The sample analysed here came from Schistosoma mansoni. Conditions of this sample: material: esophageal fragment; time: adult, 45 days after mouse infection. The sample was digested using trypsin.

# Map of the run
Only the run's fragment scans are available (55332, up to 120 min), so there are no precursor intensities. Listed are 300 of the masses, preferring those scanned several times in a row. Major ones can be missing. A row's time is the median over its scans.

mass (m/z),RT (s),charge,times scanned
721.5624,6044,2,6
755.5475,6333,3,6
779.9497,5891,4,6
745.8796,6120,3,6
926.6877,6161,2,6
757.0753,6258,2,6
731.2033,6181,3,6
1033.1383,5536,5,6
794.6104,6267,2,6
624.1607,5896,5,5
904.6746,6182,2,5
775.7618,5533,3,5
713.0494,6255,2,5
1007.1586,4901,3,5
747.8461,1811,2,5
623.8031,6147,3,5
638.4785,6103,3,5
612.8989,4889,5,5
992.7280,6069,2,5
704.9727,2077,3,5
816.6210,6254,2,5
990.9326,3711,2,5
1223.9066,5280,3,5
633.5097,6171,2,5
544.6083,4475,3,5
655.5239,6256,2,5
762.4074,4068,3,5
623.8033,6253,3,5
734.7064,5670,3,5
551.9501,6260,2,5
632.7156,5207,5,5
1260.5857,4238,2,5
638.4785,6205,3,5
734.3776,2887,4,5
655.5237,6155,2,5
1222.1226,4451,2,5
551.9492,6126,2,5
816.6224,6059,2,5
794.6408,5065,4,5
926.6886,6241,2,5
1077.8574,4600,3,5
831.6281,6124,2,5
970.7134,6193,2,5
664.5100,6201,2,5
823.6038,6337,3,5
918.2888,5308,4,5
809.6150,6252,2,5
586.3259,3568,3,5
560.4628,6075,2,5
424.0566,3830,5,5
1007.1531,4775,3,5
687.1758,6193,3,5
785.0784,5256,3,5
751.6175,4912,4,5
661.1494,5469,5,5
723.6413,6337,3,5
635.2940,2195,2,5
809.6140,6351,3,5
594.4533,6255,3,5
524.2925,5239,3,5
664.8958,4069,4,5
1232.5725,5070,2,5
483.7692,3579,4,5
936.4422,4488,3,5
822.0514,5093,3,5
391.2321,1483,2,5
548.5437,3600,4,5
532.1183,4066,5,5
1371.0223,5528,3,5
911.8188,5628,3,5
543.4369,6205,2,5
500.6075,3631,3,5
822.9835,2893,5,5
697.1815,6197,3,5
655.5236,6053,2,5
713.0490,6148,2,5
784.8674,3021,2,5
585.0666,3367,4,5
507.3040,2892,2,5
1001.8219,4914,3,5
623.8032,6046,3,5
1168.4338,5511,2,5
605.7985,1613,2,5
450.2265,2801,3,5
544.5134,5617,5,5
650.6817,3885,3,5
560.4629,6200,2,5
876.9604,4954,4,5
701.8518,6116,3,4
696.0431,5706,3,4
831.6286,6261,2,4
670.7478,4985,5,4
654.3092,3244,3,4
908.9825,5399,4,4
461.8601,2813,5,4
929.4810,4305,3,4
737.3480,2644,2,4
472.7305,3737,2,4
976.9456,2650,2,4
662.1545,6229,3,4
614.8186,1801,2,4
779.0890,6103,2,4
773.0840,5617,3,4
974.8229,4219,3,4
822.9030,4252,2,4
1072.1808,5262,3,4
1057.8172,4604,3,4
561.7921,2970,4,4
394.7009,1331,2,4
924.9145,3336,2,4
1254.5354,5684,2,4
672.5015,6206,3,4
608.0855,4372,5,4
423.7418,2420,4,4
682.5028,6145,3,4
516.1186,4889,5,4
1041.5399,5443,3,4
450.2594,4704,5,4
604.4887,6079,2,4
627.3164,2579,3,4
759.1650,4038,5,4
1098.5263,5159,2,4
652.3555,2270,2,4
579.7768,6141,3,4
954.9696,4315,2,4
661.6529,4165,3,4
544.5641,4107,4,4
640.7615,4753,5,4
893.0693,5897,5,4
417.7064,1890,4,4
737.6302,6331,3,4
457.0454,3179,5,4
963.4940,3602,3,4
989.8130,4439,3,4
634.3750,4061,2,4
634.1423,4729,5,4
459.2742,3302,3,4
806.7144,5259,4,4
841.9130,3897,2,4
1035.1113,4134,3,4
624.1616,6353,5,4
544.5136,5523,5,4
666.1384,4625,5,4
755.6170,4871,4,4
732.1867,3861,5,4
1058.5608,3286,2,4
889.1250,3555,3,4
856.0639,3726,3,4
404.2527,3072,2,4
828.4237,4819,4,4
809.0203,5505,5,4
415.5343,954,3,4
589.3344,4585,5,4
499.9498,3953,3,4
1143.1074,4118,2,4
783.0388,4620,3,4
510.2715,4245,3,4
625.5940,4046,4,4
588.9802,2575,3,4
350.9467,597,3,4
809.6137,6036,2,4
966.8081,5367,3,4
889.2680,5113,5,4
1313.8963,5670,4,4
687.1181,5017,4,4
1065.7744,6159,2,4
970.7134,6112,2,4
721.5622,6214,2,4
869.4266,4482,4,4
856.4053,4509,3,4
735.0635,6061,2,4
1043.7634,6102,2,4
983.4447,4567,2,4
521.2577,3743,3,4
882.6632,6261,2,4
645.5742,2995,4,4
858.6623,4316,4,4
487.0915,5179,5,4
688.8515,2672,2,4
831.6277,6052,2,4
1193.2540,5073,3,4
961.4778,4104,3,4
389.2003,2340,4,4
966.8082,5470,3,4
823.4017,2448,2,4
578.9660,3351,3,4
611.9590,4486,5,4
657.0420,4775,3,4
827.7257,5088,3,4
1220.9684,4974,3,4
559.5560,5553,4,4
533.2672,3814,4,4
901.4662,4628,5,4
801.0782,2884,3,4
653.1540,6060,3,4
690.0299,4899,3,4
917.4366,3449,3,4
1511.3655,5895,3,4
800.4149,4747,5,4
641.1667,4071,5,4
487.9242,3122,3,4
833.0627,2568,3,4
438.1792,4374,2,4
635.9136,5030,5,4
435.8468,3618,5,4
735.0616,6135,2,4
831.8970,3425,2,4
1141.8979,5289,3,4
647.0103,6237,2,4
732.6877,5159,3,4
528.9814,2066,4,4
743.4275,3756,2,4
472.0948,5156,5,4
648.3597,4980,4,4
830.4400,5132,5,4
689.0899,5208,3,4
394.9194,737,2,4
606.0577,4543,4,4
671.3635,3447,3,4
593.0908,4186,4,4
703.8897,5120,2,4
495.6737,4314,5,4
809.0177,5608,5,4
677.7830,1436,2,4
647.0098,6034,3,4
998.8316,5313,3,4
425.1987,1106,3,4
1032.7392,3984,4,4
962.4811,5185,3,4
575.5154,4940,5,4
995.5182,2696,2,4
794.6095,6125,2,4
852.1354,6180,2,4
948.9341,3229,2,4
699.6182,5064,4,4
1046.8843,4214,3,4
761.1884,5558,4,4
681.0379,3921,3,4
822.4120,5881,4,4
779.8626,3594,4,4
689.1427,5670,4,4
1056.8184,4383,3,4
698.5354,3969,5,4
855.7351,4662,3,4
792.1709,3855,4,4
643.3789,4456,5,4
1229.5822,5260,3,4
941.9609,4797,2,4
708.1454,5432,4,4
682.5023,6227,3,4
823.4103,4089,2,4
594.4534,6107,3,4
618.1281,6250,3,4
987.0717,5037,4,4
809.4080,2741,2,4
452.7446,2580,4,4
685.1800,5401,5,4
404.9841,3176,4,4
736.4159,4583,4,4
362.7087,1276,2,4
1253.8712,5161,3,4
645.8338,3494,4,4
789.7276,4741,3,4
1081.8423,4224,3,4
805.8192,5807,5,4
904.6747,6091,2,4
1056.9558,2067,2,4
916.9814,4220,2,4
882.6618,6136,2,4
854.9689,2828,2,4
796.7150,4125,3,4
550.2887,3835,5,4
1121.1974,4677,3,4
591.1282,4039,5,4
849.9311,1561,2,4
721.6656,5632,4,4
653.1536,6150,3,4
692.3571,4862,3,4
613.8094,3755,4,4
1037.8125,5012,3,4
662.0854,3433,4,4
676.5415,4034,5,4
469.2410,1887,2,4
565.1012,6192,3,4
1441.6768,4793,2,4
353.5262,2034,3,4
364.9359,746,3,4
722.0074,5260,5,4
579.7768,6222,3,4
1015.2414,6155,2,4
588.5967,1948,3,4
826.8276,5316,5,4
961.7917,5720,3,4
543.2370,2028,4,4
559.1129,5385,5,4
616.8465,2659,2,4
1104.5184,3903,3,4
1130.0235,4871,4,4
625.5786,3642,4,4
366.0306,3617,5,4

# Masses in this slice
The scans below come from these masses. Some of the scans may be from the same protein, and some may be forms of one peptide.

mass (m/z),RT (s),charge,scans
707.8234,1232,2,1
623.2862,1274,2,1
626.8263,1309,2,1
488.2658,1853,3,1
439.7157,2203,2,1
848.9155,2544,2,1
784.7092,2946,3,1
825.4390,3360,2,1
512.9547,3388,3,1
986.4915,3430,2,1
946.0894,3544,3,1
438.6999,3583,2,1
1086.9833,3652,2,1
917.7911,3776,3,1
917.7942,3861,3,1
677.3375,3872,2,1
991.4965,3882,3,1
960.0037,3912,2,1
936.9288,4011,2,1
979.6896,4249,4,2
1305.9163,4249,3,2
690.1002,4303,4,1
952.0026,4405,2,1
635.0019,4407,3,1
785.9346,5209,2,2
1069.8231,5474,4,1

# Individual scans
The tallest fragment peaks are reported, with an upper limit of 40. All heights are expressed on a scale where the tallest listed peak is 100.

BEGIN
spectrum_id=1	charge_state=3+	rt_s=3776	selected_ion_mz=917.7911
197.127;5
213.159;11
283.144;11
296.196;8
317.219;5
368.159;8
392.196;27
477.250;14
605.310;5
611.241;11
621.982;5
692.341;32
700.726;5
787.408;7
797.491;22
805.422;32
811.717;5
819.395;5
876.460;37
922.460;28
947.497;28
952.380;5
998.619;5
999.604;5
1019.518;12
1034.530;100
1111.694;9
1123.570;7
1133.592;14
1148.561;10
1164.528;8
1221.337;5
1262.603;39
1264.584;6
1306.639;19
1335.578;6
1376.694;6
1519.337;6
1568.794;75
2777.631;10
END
Peptide: VLTVEDH(cam)APEGGIGDAVSAALSQC(cam)GIK
Probability correct: 0.65
Lower-ranked matches: other [0.35]
Assignments: b2 = 213.159; b3-H2O = 296.196; y3 = 317.219; y4 = 477.250; y5 = 605.310; y6 = 692.341; y7-H2O = 787.408; y7 = 805.422; y8 = 876.460; b8 = 922.460; y9 = 947.497; b9 = 1019.518; y10 = 1034.530; y11 = 1133.592; b10 = 1148.561; b12 = 1262.603; y14 = 1376.694

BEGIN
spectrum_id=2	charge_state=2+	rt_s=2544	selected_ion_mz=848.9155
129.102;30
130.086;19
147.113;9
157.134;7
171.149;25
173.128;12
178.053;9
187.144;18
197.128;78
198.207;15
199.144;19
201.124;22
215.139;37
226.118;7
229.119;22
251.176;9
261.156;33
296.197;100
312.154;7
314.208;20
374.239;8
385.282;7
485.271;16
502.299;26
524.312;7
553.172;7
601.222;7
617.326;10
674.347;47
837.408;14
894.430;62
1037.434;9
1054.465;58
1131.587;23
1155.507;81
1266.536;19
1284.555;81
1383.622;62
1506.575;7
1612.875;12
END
Peptide: LTVVETC(cam)GYGDQINK
Probability correct: 0.99
Assignments: y1-H2O = 129.102; y1-NH3 = 130.086; y1 = 147.113; VV-CO internal = 171.149; TV-CO internal = 173.128; a2 = 187.144; b2-H2O = 197.128; VV internal = 199.144; TV internal = 201.124; b2 = 215.139; VE internal = 229.119; y2 = 261.156; b3-H2O = 296.197; b3 = 314.208; y3 = 374.239; y4-NH3 = 485.271; y4 = 502.299; b5-H2O = 524.312; y5 = 617.326; y6 = 674.347; y7 = 837.408; y8 = 894.430; y9-NH3 = 1037.434; y9 = 1054.465; y10 = 1155.507; y11-H2O = 1266.536; y11 = 1284.555; y12 = 1383.622

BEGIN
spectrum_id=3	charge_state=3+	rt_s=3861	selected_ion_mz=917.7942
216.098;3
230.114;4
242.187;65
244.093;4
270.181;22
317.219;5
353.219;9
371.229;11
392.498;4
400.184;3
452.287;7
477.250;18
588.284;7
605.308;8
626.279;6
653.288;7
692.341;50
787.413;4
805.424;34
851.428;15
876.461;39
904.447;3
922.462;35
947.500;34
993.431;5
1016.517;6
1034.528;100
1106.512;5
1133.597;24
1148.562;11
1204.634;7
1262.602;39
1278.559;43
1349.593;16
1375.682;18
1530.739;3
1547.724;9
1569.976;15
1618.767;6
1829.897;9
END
Peptide: (cam)-VLTVEDHAPEGGIGDAVSAALSQC(cam)GIK
Probability correct: 0.70
Lower-ranked matches: other [0.30]
Assignments: SQ internal = 216.098; SAA internal = 230.114; a2 = 242.187; EGG internal = 244.093; b2 = 270.181; y3 = 317.219; b3-H2O = 353.219; b3 = 371.229; b4-H2O = 452.287; y4 = 477.250; y5-NH3 = 588.284; y5 = 605.308; y6 = 692.341; y7-H2O = 787.413; y7 = 805.424; b7 = 851.428; y8 = 876.461; b8-H2O = 904.447; b8 = 922.462; y9 = 947.500; y10-H2O = 1016.517; y10 = 1034.528; y11 = 1133.597; b10 = 1148.562; y12 = 1204.634; b12 = 1262.602; b13 = 1375.682; b15 = 1547.724; b16 = 1618.767; y19 = 1829.897

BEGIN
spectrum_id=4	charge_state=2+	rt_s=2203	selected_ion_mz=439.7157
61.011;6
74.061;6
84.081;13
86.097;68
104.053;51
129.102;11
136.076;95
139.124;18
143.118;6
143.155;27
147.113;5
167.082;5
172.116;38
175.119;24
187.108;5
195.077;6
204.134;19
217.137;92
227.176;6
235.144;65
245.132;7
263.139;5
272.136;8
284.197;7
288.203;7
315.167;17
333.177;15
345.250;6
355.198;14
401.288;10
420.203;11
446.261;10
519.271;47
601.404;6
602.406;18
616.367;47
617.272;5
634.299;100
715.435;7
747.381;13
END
Peptide: MIDVMNR
Probability correct: 0.99
Assignments: immonium L/I = 86.097; immonium M = 104.053; y1 = 175.119; a2 = 217.137; b2 = 245.132; y2-NH3 = 272.136; y3 = 420.203; y4 = 519.271; y5-NH3 = 617.272; y5 = 634.299; y6 = 747.381
Probable co-eluting peptide: YVGLIEGK [z=2] - y1 = 147.113; y2 = 204.134; b2 = 263.139; y3 = 333.177; y4 = 446.261; y6 = 616.367; y7 = 715.435

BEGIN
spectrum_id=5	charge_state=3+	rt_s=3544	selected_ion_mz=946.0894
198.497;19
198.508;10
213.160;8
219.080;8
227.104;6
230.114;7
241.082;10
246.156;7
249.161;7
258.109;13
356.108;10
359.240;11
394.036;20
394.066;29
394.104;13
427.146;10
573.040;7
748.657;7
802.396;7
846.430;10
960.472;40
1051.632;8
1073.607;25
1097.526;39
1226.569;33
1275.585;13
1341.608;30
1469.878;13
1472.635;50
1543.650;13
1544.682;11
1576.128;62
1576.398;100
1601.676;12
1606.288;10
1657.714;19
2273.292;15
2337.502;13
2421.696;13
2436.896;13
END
Peptide: SMQEDAVYIAANAMDEHNTEQEIAR
Probability correct: 0.90
Assignments: b2 = 219.080; y2 = 246.156; y3 = 359.240; y7 = 846.430; y8 = 960.472; y9 = 1097.526; y10 = 1226.569; b12-H2O = 1275.585; y11 = 1341.608; y12 = 1472.635; y13 = 1543.650; y14 = 1657.714

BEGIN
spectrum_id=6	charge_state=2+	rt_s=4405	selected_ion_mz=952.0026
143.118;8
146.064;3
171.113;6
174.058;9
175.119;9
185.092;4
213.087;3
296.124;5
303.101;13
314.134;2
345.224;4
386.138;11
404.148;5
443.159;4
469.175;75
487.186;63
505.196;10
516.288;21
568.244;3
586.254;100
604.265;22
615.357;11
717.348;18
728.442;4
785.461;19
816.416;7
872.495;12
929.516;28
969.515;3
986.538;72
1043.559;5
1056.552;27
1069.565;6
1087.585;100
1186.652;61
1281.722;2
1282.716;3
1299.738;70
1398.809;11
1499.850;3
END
Peptide: (ac)-METTVLVTGGSGLVGNGIR
Probability correct: 0.99
Assignments: GL-CO internal = 143.118; a1 = 146.064; GL internal = 171.113; b1 = 174.058; y1 = 175.119; b2 = 303.101; y3 = 345.224; b3-H2O = 386.138; b3 = 404.148; b4-H2O = 487.186; b4 = 505.196; y5 = 516.288; b5-H2O = 586.254; b5 = 604.265; y6 = 615.357; b6 = 717.348; y7 = 728.442; y8 = 785.461; b7 = 816.416; y9 = 872.495; y10 = 929.516; y11-NH3 = 969.515; y11 = 986.538; y12-H2O = 1069.565; y12 = 1087.585; y13 = 1186.652; y14-H2O = 1281.722; y14-NH3 = 1282.716; y14 = 1299.738; y15 = 1398.809; y16 = 1499.850

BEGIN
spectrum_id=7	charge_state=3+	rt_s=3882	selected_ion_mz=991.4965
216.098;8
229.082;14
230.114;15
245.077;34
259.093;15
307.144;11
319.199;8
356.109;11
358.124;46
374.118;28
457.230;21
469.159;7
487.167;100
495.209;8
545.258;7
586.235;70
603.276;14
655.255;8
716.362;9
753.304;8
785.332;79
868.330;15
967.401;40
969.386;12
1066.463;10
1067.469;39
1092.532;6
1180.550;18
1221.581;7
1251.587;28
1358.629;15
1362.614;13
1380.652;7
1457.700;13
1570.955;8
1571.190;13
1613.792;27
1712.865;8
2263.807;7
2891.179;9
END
Peptide: LDTQSPGSFVDIVGVVHEC(cam)GEVQSITAK
Probability correct: 0.90
Assignments: y3 = 319.199; b5 = 545.258; y10 = 1092.532; y11 = 1221.581; y12 = 1358.629; y13 = 1457.700; y15 = 1613.792; y16 = 1712.865

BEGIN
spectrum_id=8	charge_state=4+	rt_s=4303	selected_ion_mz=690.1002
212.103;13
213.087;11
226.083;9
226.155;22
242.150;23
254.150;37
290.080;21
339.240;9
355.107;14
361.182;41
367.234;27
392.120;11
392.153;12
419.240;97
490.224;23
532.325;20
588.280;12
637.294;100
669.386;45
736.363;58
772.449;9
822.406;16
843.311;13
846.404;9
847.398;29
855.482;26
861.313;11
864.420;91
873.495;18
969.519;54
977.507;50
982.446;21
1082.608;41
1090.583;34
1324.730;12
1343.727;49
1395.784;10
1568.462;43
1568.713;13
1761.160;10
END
Peptide: QTC(cam)ESWSLQELANKLNSVHIPFR
Probability correct: 0.90
Assignments: b2-H2O = 212.103; b2-NH3 = 213.087; y3 = 419.240; y4 = 532.325; y5 = 669.386; y7 = 855.482; b7-H2O = 861.313; y8 = 969.519; y9 = 1082.608; y12 = 1395.784

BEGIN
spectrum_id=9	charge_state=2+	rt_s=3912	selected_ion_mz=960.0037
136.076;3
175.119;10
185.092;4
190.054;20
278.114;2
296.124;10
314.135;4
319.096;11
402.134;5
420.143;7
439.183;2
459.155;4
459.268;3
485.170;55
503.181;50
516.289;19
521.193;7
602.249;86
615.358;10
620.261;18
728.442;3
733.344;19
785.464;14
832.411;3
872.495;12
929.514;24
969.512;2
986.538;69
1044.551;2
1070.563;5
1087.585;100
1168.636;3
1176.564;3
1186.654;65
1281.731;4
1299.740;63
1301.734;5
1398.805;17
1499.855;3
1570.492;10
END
Relative to scan 6, this peptide measures about 16.00 Da heavier. Recurring here: that scan's y9, y10, y11, y12, y13, y14, y15 and y16. Moved by the same mass: scan 6's b2 to 319.096, b3 to 420.143, b4 to 521.193, b5 to 620.261, b6 to 733.344.
Peptide: (ac)-M(ox)ETTVLVTGGSGLVGNGIR
Probability correct: 0.99
Assignments: y1 = 175.119; b1 = 190.054; b2 = 319.096; b3-H2O = 402.134; b3 = 420.143; y4 = 459.268; b4-H2O = 503.181; y5 = 516.289; b4 = 521.193; b5-H2O = 602.249; y6 = 615.358; b5 = 620.261; y7 = 728.442; b6 = 733.344; y8 = 785.464; b7 = 832.411; y9 = 872.495; y10 = 929.514; y11-NH3 = 969.512; y11 = 986.538; y12-NH3 = 1070.563; y12 = 1087.585; y13-H2O = 1168.636; y13 = 1186.654; y14-H2O = 1281.731; y14 = 1299.740; y15 = 1398.805; y16 = 1499.855

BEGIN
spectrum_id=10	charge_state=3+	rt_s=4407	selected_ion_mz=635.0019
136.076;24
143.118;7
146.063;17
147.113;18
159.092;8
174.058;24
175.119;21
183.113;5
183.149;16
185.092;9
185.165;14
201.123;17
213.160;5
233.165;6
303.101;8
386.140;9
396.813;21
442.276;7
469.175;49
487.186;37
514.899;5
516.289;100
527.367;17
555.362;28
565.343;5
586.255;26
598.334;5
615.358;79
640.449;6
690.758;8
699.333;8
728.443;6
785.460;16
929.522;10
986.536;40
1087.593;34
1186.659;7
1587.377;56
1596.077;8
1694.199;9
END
The same neutral mass as scan 6, at another charge and at about the same time. Shared peaks include that scan's y5, y6, y7, y8, y10, y11, y12 and y13.
Peptide: (ac)-METTVLVTGGSGLVGNGIR
Probability correct: 0.99
Assignments: a1 = 146.063; b1 = 174.058; y1 = 175.119; TV-H2O internal = 183.113; VL-CO internal = 185.165; TV internal = 201.123; VL internal = 213.160; b2 = 303.101; b3-H2O = 386.140; b4-H2O = 487.186; y5 = 516.289; b5-H2O = 586.255; y6-NH3 = 598.334; y6 = 615.358; b6-H2O = 699.333; y7 = 728.443; y8 = 785.460; y10 = 929.522; y11 = 986.536; y12 = 1087.593; y13 = 1186.659

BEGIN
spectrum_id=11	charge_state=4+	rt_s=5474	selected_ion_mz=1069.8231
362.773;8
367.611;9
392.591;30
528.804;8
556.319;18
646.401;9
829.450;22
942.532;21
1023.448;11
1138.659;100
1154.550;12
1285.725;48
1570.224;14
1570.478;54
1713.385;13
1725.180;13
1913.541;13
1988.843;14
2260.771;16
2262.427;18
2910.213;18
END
Peptide: no confident match

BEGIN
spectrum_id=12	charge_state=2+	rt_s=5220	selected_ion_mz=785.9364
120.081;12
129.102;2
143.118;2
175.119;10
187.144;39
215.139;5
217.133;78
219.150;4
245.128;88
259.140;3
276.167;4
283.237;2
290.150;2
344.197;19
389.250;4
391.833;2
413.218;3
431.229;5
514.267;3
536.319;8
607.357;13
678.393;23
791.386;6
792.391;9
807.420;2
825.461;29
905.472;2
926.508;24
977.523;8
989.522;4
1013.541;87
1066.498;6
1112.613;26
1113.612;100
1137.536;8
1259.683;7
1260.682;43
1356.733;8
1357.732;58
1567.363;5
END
Peptide: TIPFVSTFAAFLTR
Probability correct: 0.99
Assignments: immonium F = 120.081; y1 = 175.119; a2 = 187.144; b2 = 215.139; y2-NH3 = 259.140; y2 = 276.167; FAA internal = 290.150; PFV internal = 344.197; y3 = 389.250; PFVS internal = 431.229; y4 = 536.319; y5 = 607.357; y6 = 678.393; y7 = 825.461; y8 = 926.508; y9 = 1013.541; y10 = 1112.613; y11 = 1259.683; y12 = 1356.733

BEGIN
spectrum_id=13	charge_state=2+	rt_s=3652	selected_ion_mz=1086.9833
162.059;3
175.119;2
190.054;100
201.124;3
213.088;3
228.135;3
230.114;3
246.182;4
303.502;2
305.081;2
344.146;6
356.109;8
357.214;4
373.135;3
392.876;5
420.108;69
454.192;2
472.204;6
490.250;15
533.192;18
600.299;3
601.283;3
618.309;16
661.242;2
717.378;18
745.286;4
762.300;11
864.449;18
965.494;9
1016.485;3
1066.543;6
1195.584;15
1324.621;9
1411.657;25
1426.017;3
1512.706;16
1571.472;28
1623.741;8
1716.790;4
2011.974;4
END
Peptide: (ac)-M(ox)DDLQTSEETTFVQDEVK
Probability correct: 0.99
Assignments: a1 = 162.059; b1 = 190.054; VQ internal = 228.135; QT internal = 230.114; y2 = 246.182; b2 = 305.081; DDL internal = 344.146; b3-CH4SO = 356.109; y3-H2O = 357.214; QDE internal = 373.135; b3 = 420.108; DDLQ internal = 472.204; y4 = 490.250; b4 = 533.192; y5-H2O = 600.299; y5-NH3 = 601.283; y5 = 618.309; y6 = 717.378; b6 = 762.300; y7 = 864.449; y8 = 965.494; y9 = 1066.543; y10 = 1195.584; y11 = 1324.621; y12 = 1411.657; y13 = 1512.706; y14-NH3 = 1623.741

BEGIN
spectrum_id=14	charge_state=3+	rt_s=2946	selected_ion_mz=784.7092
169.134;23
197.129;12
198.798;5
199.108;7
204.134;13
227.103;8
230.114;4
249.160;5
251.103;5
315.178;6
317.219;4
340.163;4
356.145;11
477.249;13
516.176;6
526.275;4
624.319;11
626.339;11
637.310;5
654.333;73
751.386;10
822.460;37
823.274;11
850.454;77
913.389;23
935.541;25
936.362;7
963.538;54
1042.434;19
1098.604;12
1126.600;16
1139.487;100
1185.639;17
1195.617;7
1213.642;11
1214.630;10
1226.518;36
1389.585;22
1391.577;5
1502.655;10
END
Peptide: TGRPNQPVIYSPEEC(cam)FC(cam)IGK
Probability correct: 0.99
Assignments: PV-CO internal = 169.134; PV internal = 197.129; PE-CO internal = 199.108; y2 = 204.134; PE internal = 227.103; YS internal = 251.103; b3 = 315.178; y3 = 317.219; PNQ internal = 340.163; PEE internal = 356.145; y4 = 477.249; PEEC(cam) internal = 516.176; b5 = 526.275; y5 = 624.319; a6 = 626.339; b6-NH3 = 637.310; b6 = 654.333; b7 = 751.386; a8 = 822.460; PEEC(cam)FC(cam) internal = 823.274; b8 = 850.454; y7 = 913.389; a9 = 935.541; b9 = 963.538; y8 = 1042.434; a10 = 1098.604; b10 = 1126.600; y9 = 1139.487; a11 = 1185.639; b11-H2O = 1195.617; b11 = 1213.642; y10 = 1226.518; y11 = 1389.585; y12 = 1502.655

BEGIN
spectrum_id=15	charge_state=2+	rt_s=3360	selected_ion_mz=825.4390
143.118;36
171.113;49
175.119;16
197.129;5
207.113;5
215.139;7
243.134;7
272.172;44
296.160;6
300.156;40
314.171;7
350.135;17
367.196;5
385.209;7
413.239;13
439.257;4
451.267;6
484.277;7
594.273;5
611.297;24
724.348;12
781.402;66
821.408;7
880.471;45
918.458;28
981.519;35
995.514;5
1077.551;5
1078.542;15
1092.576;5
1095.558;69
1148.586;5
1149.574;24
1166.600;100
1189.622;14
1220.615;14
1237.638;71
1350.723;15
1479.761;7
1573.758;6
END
Peptide: AVELAANTVGIC(cam)YIR
Probability correct: 0.99
Assignments: a2 = 143.118; b2 = 171.113; y1 = 175.119; EL-CO internal = 215.139; EL internal = 243.134; ELA-H2O internal = 296.160; b3 = 300.156; ELA internal = 314.171; ELAA internal = 385.209; b4 = 413.239; y3 = 451.267; b5 = 484.277; y4-NH3 = 594.273; y4 = 611.297; y6 = 781.402; y7 = 880.471; y8 = 981.519; y9-H2O = 1077.551; y9-NH3 = 1078.542; y9 = 1095.558; y10-H2O = 1148.586; y10-NH3 = 1149.574; y10 = 1166.600; y11-NH3 = 1220.615; y11 = 1237.638; y12 = 1350.723; y13 = 1479.761
Probable co-eluting peptide: AYDIPPPPVDISDPR [z=2] - y2 = 272.172; b3 = 350.135; y9 = 995.514; y10 = 1092.576; y11 = 1189.622

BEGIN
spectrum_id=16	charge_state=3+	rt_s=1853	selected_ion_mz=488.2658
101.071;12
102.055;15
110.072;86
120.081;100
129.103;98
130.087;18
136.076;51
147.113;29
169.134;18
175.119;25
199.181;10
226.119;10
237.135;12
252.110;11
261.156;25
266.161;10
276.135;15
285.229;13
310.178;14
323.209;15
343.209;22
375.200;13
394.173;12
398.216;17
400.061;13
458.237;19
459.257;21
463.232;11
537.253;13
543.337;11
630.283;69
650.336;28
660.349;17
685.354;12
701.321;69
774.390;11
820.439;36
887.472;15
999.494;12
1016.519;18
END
Peptide: IPVHELNYVNHK
Probability correct: 0.99
Assignments: immonium E = 102.055; immonium H = 110.072; y1-H2O = 129.103; y1-NH3 = 130.087; immonium Y = 136.076; y1 = 147.113; y2-H2O = 266.161; y3 = 398.216; PVHE internal = 463.232; b11-NH3++ = 650.336; y5 = 660.349; y6 = 774.390; y7 = 887.472; y8-NH3 = 999.494; y8 = 1016.519

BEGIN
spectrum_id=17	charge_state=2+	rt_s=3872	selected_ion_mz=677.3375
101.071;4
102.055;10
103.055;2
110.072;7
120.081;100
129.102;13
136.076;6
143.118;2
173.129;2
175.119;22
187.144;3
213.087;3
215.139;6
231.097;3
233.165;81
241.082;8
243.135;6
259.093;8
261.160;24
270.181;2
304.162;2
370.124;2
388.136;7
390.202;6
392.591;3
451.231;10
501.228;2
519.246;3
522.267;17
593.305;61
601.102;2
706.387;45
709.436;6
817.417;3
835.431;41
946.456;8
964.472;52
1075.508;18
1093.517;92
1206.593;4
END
Peptide: FLEEEIAAFER
Probability correct: 0.99
Assignments: immonium E = 102.055; immonium F = 120.081; y1 = 175.119; LE-CO internal = 215.139; EE-CO internal = 231.097; a2 = 233.165; EE-H2O internal = 241.082; LE internal = 243.135; EE internal = 259.093; b2 = 261.160; y2 = 304.162; EEE-H2O internal = 370.124; EEE internal = 388.136; b3 = 390.202; y3 = 451.231; b4 = 519.246; y4 = 522.267; y5 = 593.305; y6 = 706.387; y7-H2O = 817.417; y7 = 835.431; y8-H2O = 946.456; y8 = 964.472; y9-H2O = 1075.508; y9 = 1093.517; y10 = 1206.593

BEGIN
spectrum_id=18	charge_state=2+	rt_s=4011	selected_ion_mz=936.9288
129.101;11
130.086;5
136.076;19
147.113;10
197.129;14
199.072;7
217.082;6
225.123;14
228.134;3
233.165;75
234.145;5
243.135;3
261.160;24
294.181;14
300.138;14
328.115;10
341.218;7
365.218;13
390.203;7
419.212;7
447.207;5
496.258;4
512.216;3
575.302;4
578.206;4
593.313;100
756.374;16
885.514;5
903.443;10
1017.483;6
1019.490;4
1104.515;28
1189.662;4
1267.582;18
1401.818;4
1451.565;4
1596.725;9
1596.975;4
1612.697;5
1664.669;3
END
Peptide: FIESEYSNFYPMAFK
Probability correct: 0.99
Assignments: y1-H2O = 129.101; y1-NH3 = 130.086; immonium Y = 136.076; y1 = 147.113; ES-H2O internal = 199.072; ES internal = 217.082; IE-H2O internal = 225.123; a2 = 233.165; IE internal = 243.135; b2 = 261.160; y2 = 294.181; PMA internal = 300.138; y3 = 365.218; b3 = 390.203; PMAF internal = 447.207; y4 = 496.258; YSNF internal = 512.216; y5 = 593.313; y6 = 756.374; y7 = 903.443; y8 = 1017.483; y9 = 1104.515; y10 = 1267.582; y13 = 1612.697

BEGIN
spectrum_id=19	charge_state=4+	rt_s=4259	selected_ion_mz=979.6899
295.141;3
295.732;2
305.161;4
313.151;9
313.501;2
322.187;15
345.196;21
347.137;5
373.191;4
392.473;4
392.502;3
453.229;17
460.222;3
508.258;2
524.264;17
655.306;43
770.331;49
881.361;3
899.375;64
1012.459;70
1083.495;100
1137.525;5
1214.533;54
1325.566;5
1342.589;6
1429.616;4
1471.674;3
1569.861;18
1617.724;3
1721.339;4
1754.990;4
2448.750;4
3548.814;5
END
Peptide: MGAISQTNC(cam)NFAGSHVGVSIGEDGPSQMALEDMAMFR
Probability correct: 0.90
Assignments: PSQ-H2O internal = 295.141; y2-NH3 = 305.161; PSQ internal = 313.151; y2 = 322.187; a4 = 345.196; SQM internal = 347.137; b4 = 373.191; y3 = 453.229; b5 = 460.222; y4 = 524.264; y5 = 655.306; y6 = 770.331; y7-H2O = 881.361; y7 = 899.375; y8 = 1012.459; y9 = 1083.495; y10 = 1214.533; y11-NH3 = 1325.566; y11 = 1342.589; y12 = 1429.616

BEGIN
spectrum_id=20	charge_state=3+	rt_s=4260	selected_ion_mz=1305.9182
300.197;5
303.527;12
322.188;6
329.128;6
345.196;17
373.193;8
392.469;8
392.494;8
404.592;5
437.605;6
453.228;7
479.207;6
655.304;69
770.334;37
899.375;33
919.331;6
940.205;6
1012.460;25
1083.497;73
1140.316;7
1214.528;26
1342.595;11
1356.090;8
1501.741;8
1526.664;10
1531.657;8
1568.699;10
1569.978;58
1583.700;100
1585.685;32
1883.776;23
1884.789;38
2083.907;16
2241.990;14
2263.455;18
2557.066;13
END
Same neutral mass as scan 19, at another charge and at about the same time. Shared peaks include that scan's y3, y5, y6, y7, y8, y9, y10 and y11.
Peptide: MGAISQTNC(cam)NFAGSHVGVSIGEDGPSQMALEDMAMFR
Probability correct: 0.90
Assignments: y2 = 322.188; a4 = 345.196; b4 = 373.193; y3 = 453.228; y5 = 655.304; y6 = 770.334; y7 = 899.375; y8 = 1012.460; y9 = 1083.497; y10 = 1214.528; y11 = 1342.595; y14 = 1583.700; y17 = 1884.789

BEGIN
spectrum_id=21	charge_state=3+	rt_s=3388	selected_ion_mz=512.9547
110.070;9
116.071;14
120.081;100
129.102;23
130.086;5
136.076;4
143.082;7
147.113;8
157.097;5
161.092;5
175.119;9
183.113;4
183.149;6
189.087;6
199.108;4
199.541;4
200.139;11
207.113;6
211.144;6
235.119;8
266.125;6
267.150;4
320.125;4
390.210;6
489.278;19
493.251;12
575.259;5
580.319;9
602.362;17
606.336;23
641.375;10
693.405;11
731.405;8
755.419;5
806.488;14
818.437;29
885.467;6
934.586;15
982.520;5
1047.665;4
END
Peptide: HQINLLSEIVQSR
Probability correct: 0.99
Assignments: immonium H = 110.070; y1 = 175.119; b2 = 266.125; y3 = 390.210; y4 = 489.278; b4 = 493.251; y5 = 602.362; b5 = 606.336; y6 = 731.405; y7 = 818.437

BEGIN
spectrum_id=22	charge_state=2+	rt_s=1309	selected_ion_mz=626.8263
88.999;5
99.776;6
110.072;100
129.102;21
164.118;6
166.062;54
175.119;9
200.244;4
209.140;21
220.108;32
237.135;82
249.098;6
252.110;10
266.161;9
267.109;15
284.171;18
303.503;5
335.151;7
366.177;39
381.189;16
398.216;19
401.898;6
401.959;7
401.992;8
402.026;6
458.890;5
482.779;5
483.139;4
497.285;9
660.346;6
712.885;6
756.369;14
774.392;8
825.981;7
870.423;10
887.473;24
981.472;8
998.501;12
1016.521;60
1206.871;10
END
Compared with scan 16, the neutral mass is about 210.14 Da lighter. Shared peaks include scan 16's y3, y5, y6, y7 and y8.
Peptide: VHELNYVNHK
Probability correct: 0.99
Assignments: immonium H = 110.072; y1-H2O = 129.102; a2 = 209.140; b2 = 237.135; HE-H2O internal = 249.098; NH internal = 252.110; y2-H2O = 266.161; HE internal = 267.109; y2 = 284.171; b3 = 366.177; y3-NH3 = 381.189; y3 = 398.216; y4 = 497.285; y5 = 660.346; b6 = 756.369; y6 = 774.392; y7 = 887.473; y8-H2O = 998.501; y8 = 1016.521

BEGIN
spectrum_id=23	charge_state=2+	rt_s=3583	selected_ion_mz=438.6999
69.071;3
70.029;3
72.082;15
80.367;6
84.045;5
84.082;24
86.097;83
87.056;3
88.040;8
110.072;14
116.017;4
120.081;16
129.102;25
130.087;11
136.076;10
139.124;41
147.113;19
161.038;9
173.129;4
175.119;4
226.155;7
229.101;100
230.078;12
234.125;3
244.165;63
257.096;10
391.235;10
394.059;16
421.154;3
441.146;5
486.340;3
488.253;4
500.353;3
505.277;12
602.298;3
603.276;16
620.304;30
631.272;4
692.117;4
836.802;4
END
Peptide: (pyro)-QNEMFPK
Probability correct: 0.55
Lower-ranked matches: other [0.45]
Assignments: a1 = 84.045; immonium K-NH3 = 84.082; immonium N = 87.056; immonium F = 120.081; y1-H2O = 129.102; y1-NH3 = 130.087; y1 = 147.113; y2-H2O = 226.155; y2 = 244.165; y3 = 391.235

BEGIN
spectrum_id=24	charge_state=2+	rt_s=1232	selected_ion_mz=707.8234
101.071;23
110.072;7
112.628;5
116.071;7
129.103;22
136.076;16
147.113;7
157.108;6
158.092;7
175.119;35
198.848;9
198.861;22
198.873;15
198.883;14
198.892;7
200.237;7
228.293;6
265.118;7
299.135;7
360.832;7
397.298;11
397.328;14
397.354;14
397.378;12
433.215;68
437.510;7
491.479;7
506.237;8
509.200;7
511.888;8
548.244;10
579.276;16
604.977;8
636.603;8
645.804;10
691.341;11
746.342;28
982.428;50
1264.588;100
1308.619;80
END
Peptide: YEGRYPTDGNSR
Probability correct: 0.90
Assignments: immonium Y = 136.076; y1-H2O = 157.108; y1-NH3 = 158.092; y1 = 175.119; a2 = 265.118; y4 = 433.215; b4 = 506.237; y5 = 548.244; y7 = 746.342; b8 = 982.428

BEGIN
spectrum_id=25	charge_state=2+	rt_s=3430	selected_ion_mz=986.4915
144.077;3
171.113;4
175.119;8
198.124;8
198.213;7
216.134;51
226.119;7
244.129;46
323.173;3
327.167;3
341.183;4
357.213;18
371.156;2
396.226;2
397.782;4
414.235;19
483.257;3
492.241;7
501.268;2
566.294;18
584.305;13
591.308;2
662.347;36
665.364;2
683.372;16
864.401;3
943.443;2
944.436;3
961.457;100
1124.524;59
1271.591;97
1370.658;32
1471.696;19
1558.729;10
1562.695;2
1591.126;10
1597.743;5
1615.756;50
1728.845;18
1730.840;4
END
Peptide: (cam)-SVIGSTVFYPSDAVSTER
Probability correct: 0.70
Lower-ranked matches: other [0.30]
Assignments: IG internal = 171.113; y1 = 175.119; a2 = 216.134; b2-H2O = 226.119; b2 = 244.129; b3 = 357.213; PSDA internal = 371.156; b4-H2O = 396.226; b4 = 414.235; b5-H2O = 483.257; y4 = 492.241; b5 = 501.268; b6-H2O = 584.305; y5 = 591.308; y6 = 662.347; b7-H2O = 683.372; y8 = 864.401; y9-H2O = 943.443; y9-NH3 = 944.436; y9 = 961.457; y10 = 1124.524; y11 = 1271.591; y12 = 1370.658; y13 = 1471.696; y14 = 1558.729; y15-H2O = 1597.743; y15 = 1615.756; y16 = 1728.845

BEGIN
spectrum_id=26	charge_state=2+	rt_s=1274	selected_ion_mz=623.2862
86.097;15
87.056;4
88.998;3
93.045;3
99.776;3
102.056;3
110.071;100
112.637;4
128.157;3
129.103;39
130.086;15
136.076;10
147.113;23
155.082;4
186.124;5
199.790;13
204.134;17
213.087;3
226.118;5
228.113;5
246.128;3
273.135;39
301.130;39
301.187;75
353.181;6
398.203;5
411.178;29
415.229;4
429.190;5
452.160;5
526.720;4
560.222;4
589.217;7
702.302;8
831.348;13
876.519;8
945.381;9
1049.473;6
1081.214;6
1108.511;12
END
Peptide: HYQC(cam)IENPGK
Probability correct: 0.99
Assignments: immonium L/I = 86.097; immonium N = 87.056; immonium E = 102.056; immonium H = 110.071; y1-H2O = 129.103; y1-NH3 = 130.086; immonium Y = 136.076; y1 = 147.113; PG internal = 155.082; y2-H2O = 186.124; y2 = 204.134; a2 = 273.135; b2 = 301.130; y3 = 301.187; y4-NH3 = 398.203; b3-H2O = 411.178; y4 = 415.229; b3 = 429.190; YQC(cam) internal = 452.160; b4 = 589.217; b5 = 702.302; b6 = 831.348; b7 = 945.381; y9 = 1108.511

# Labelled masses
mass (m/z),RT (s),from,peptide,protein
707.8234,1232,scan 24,YEGRYPTDGNSR,Uncharacterized protein (G4V7X3)
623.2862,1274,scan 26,HYQC(cam)IENPGK,SARC (Q32TF5)
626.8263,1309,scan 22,VHELNYVNHK,Uncharacterized protein (G4V7X3)
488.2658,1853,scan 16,IPVHELNYVNHK,Uncharacterized protein (G4V7X3)
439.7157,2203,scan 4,MIDVMNR,GMER
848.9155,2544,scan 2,LTVVETC(cam)GYGDQINK,SEPT10
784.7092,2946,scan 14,TGRPNQPVIYSPEEC(cam)FC(cam)IGK,transketolase (A0A5K4F1T0)
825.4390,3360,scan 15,AVELAANTVGIC(cam)YIR,transketolase (A0A5K4F1T0)
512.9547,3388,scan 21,HQINLLSEIVQSR,SARC (Q32TF5)
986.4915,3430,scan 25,(cam)-SVIGSTVFYPSDAVSTER (uncertain),"transketolase (A0A5K4F1T0), if the peptide is right"
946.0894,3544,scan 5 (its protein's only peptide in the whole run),SMQEDAVYIAANAMDEHNTEQEIAR,Dynein light chain (A0A5K4F5C6) (rests on one peptide)
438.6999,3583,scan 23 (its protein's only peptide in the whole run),(pyro)-QNEMFPK (uncertain),"Leishmanolysin-like peptidase (A0A5K4FF11), if the peptide is right (rests on one peptide)"
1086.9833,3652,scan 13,(ac)-M(ox)DDLQTSEETTFVQDEVK,T-complex-associated-testis-expressed 1-related (G4VSR3)
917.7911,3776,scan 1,VLTVEDH(cam)APEGGIGDAVSAALSQC(cam)GIK (uncertain),"transketolase (A0A5K4F1T0), if the peptide is right"
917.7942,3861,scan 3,(cam)-VLTVEDHAPEGGIGDAVSAALSQC(cam)GIK (uncertain),"transketolase (A0A5K4F1T0), if the peptide is right"
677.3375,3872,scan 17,FLEEEIAAFER,SEPT10
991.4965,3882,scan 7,LDTQSPGSFVDIVGVVHEC(cam)GEVQSITAK,Replication protein A subunit (A0A3Q0KKE1)
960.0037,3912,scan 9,(ac)-M(ox)ETTVLVTGGSGLVGNGIR,GMER
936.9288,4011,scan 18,FIESEYSNFYPMAFK,Uncharacterized protein (G4V7X3)
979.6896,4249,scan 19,MGAISQTNC(cam)NFAGSHVGVSIGEDGPSQMALEDMAMFR,transketolase (A0A5K4F1T0)
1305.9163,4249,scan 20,MGAISQTNC(cam)NFAGSHVGVSIGEDGPSQMALEDMAMFR,transketolase (A0A5K4F1T0)
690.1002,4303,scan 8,QTC(cam)ESWSLQELANKLNSVHIPFR,SARC (Q32TF5)
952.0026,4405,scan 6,(ac)-METTVLVTGGSGLVGNGIR,GMER
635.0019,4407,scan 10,(ac)-METTVLVTGGSGLVGNGIR,GMER
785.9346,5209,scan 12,TIPFVSTFAAFLTR,transketolase (A0A5K4F1T0)
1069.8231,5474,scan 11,not assigned,-

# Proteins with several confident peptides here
- Scans 2 and 17: 2 peptides of Septin-10 (SEPT10, A0A3Q0KDV9). These scans cover residues 96-110 and 383-393 of its 412 residues.
- Scans 4, 6, 9 and 10: 2 peptides of GDP-L-fucose synthase (GMER, C1M169). These scans cover residues 1-19 and 147-153 of its 318 residues.
- Scans 8, 21 and 26: 3 peptides of SARC (Q32TF5). These scans cover residues 21-33, 229-251 and 261-270 of its 303 residues.
- Scans 12, 14, 15, 19 and 20: 4 peptides of transketolase (A0A5K4F1T0). These scans cover residues 380-393, 400-436 and 455-489 of its 624 residues. Scans 1, 3 and 25 may belong here too.
- Scans 16, 18, 22 and 24: 4 peptides of Uncharacterized protein (G4V7X3). These scans cover residues 32-43 and 53-79 of its 136 residues.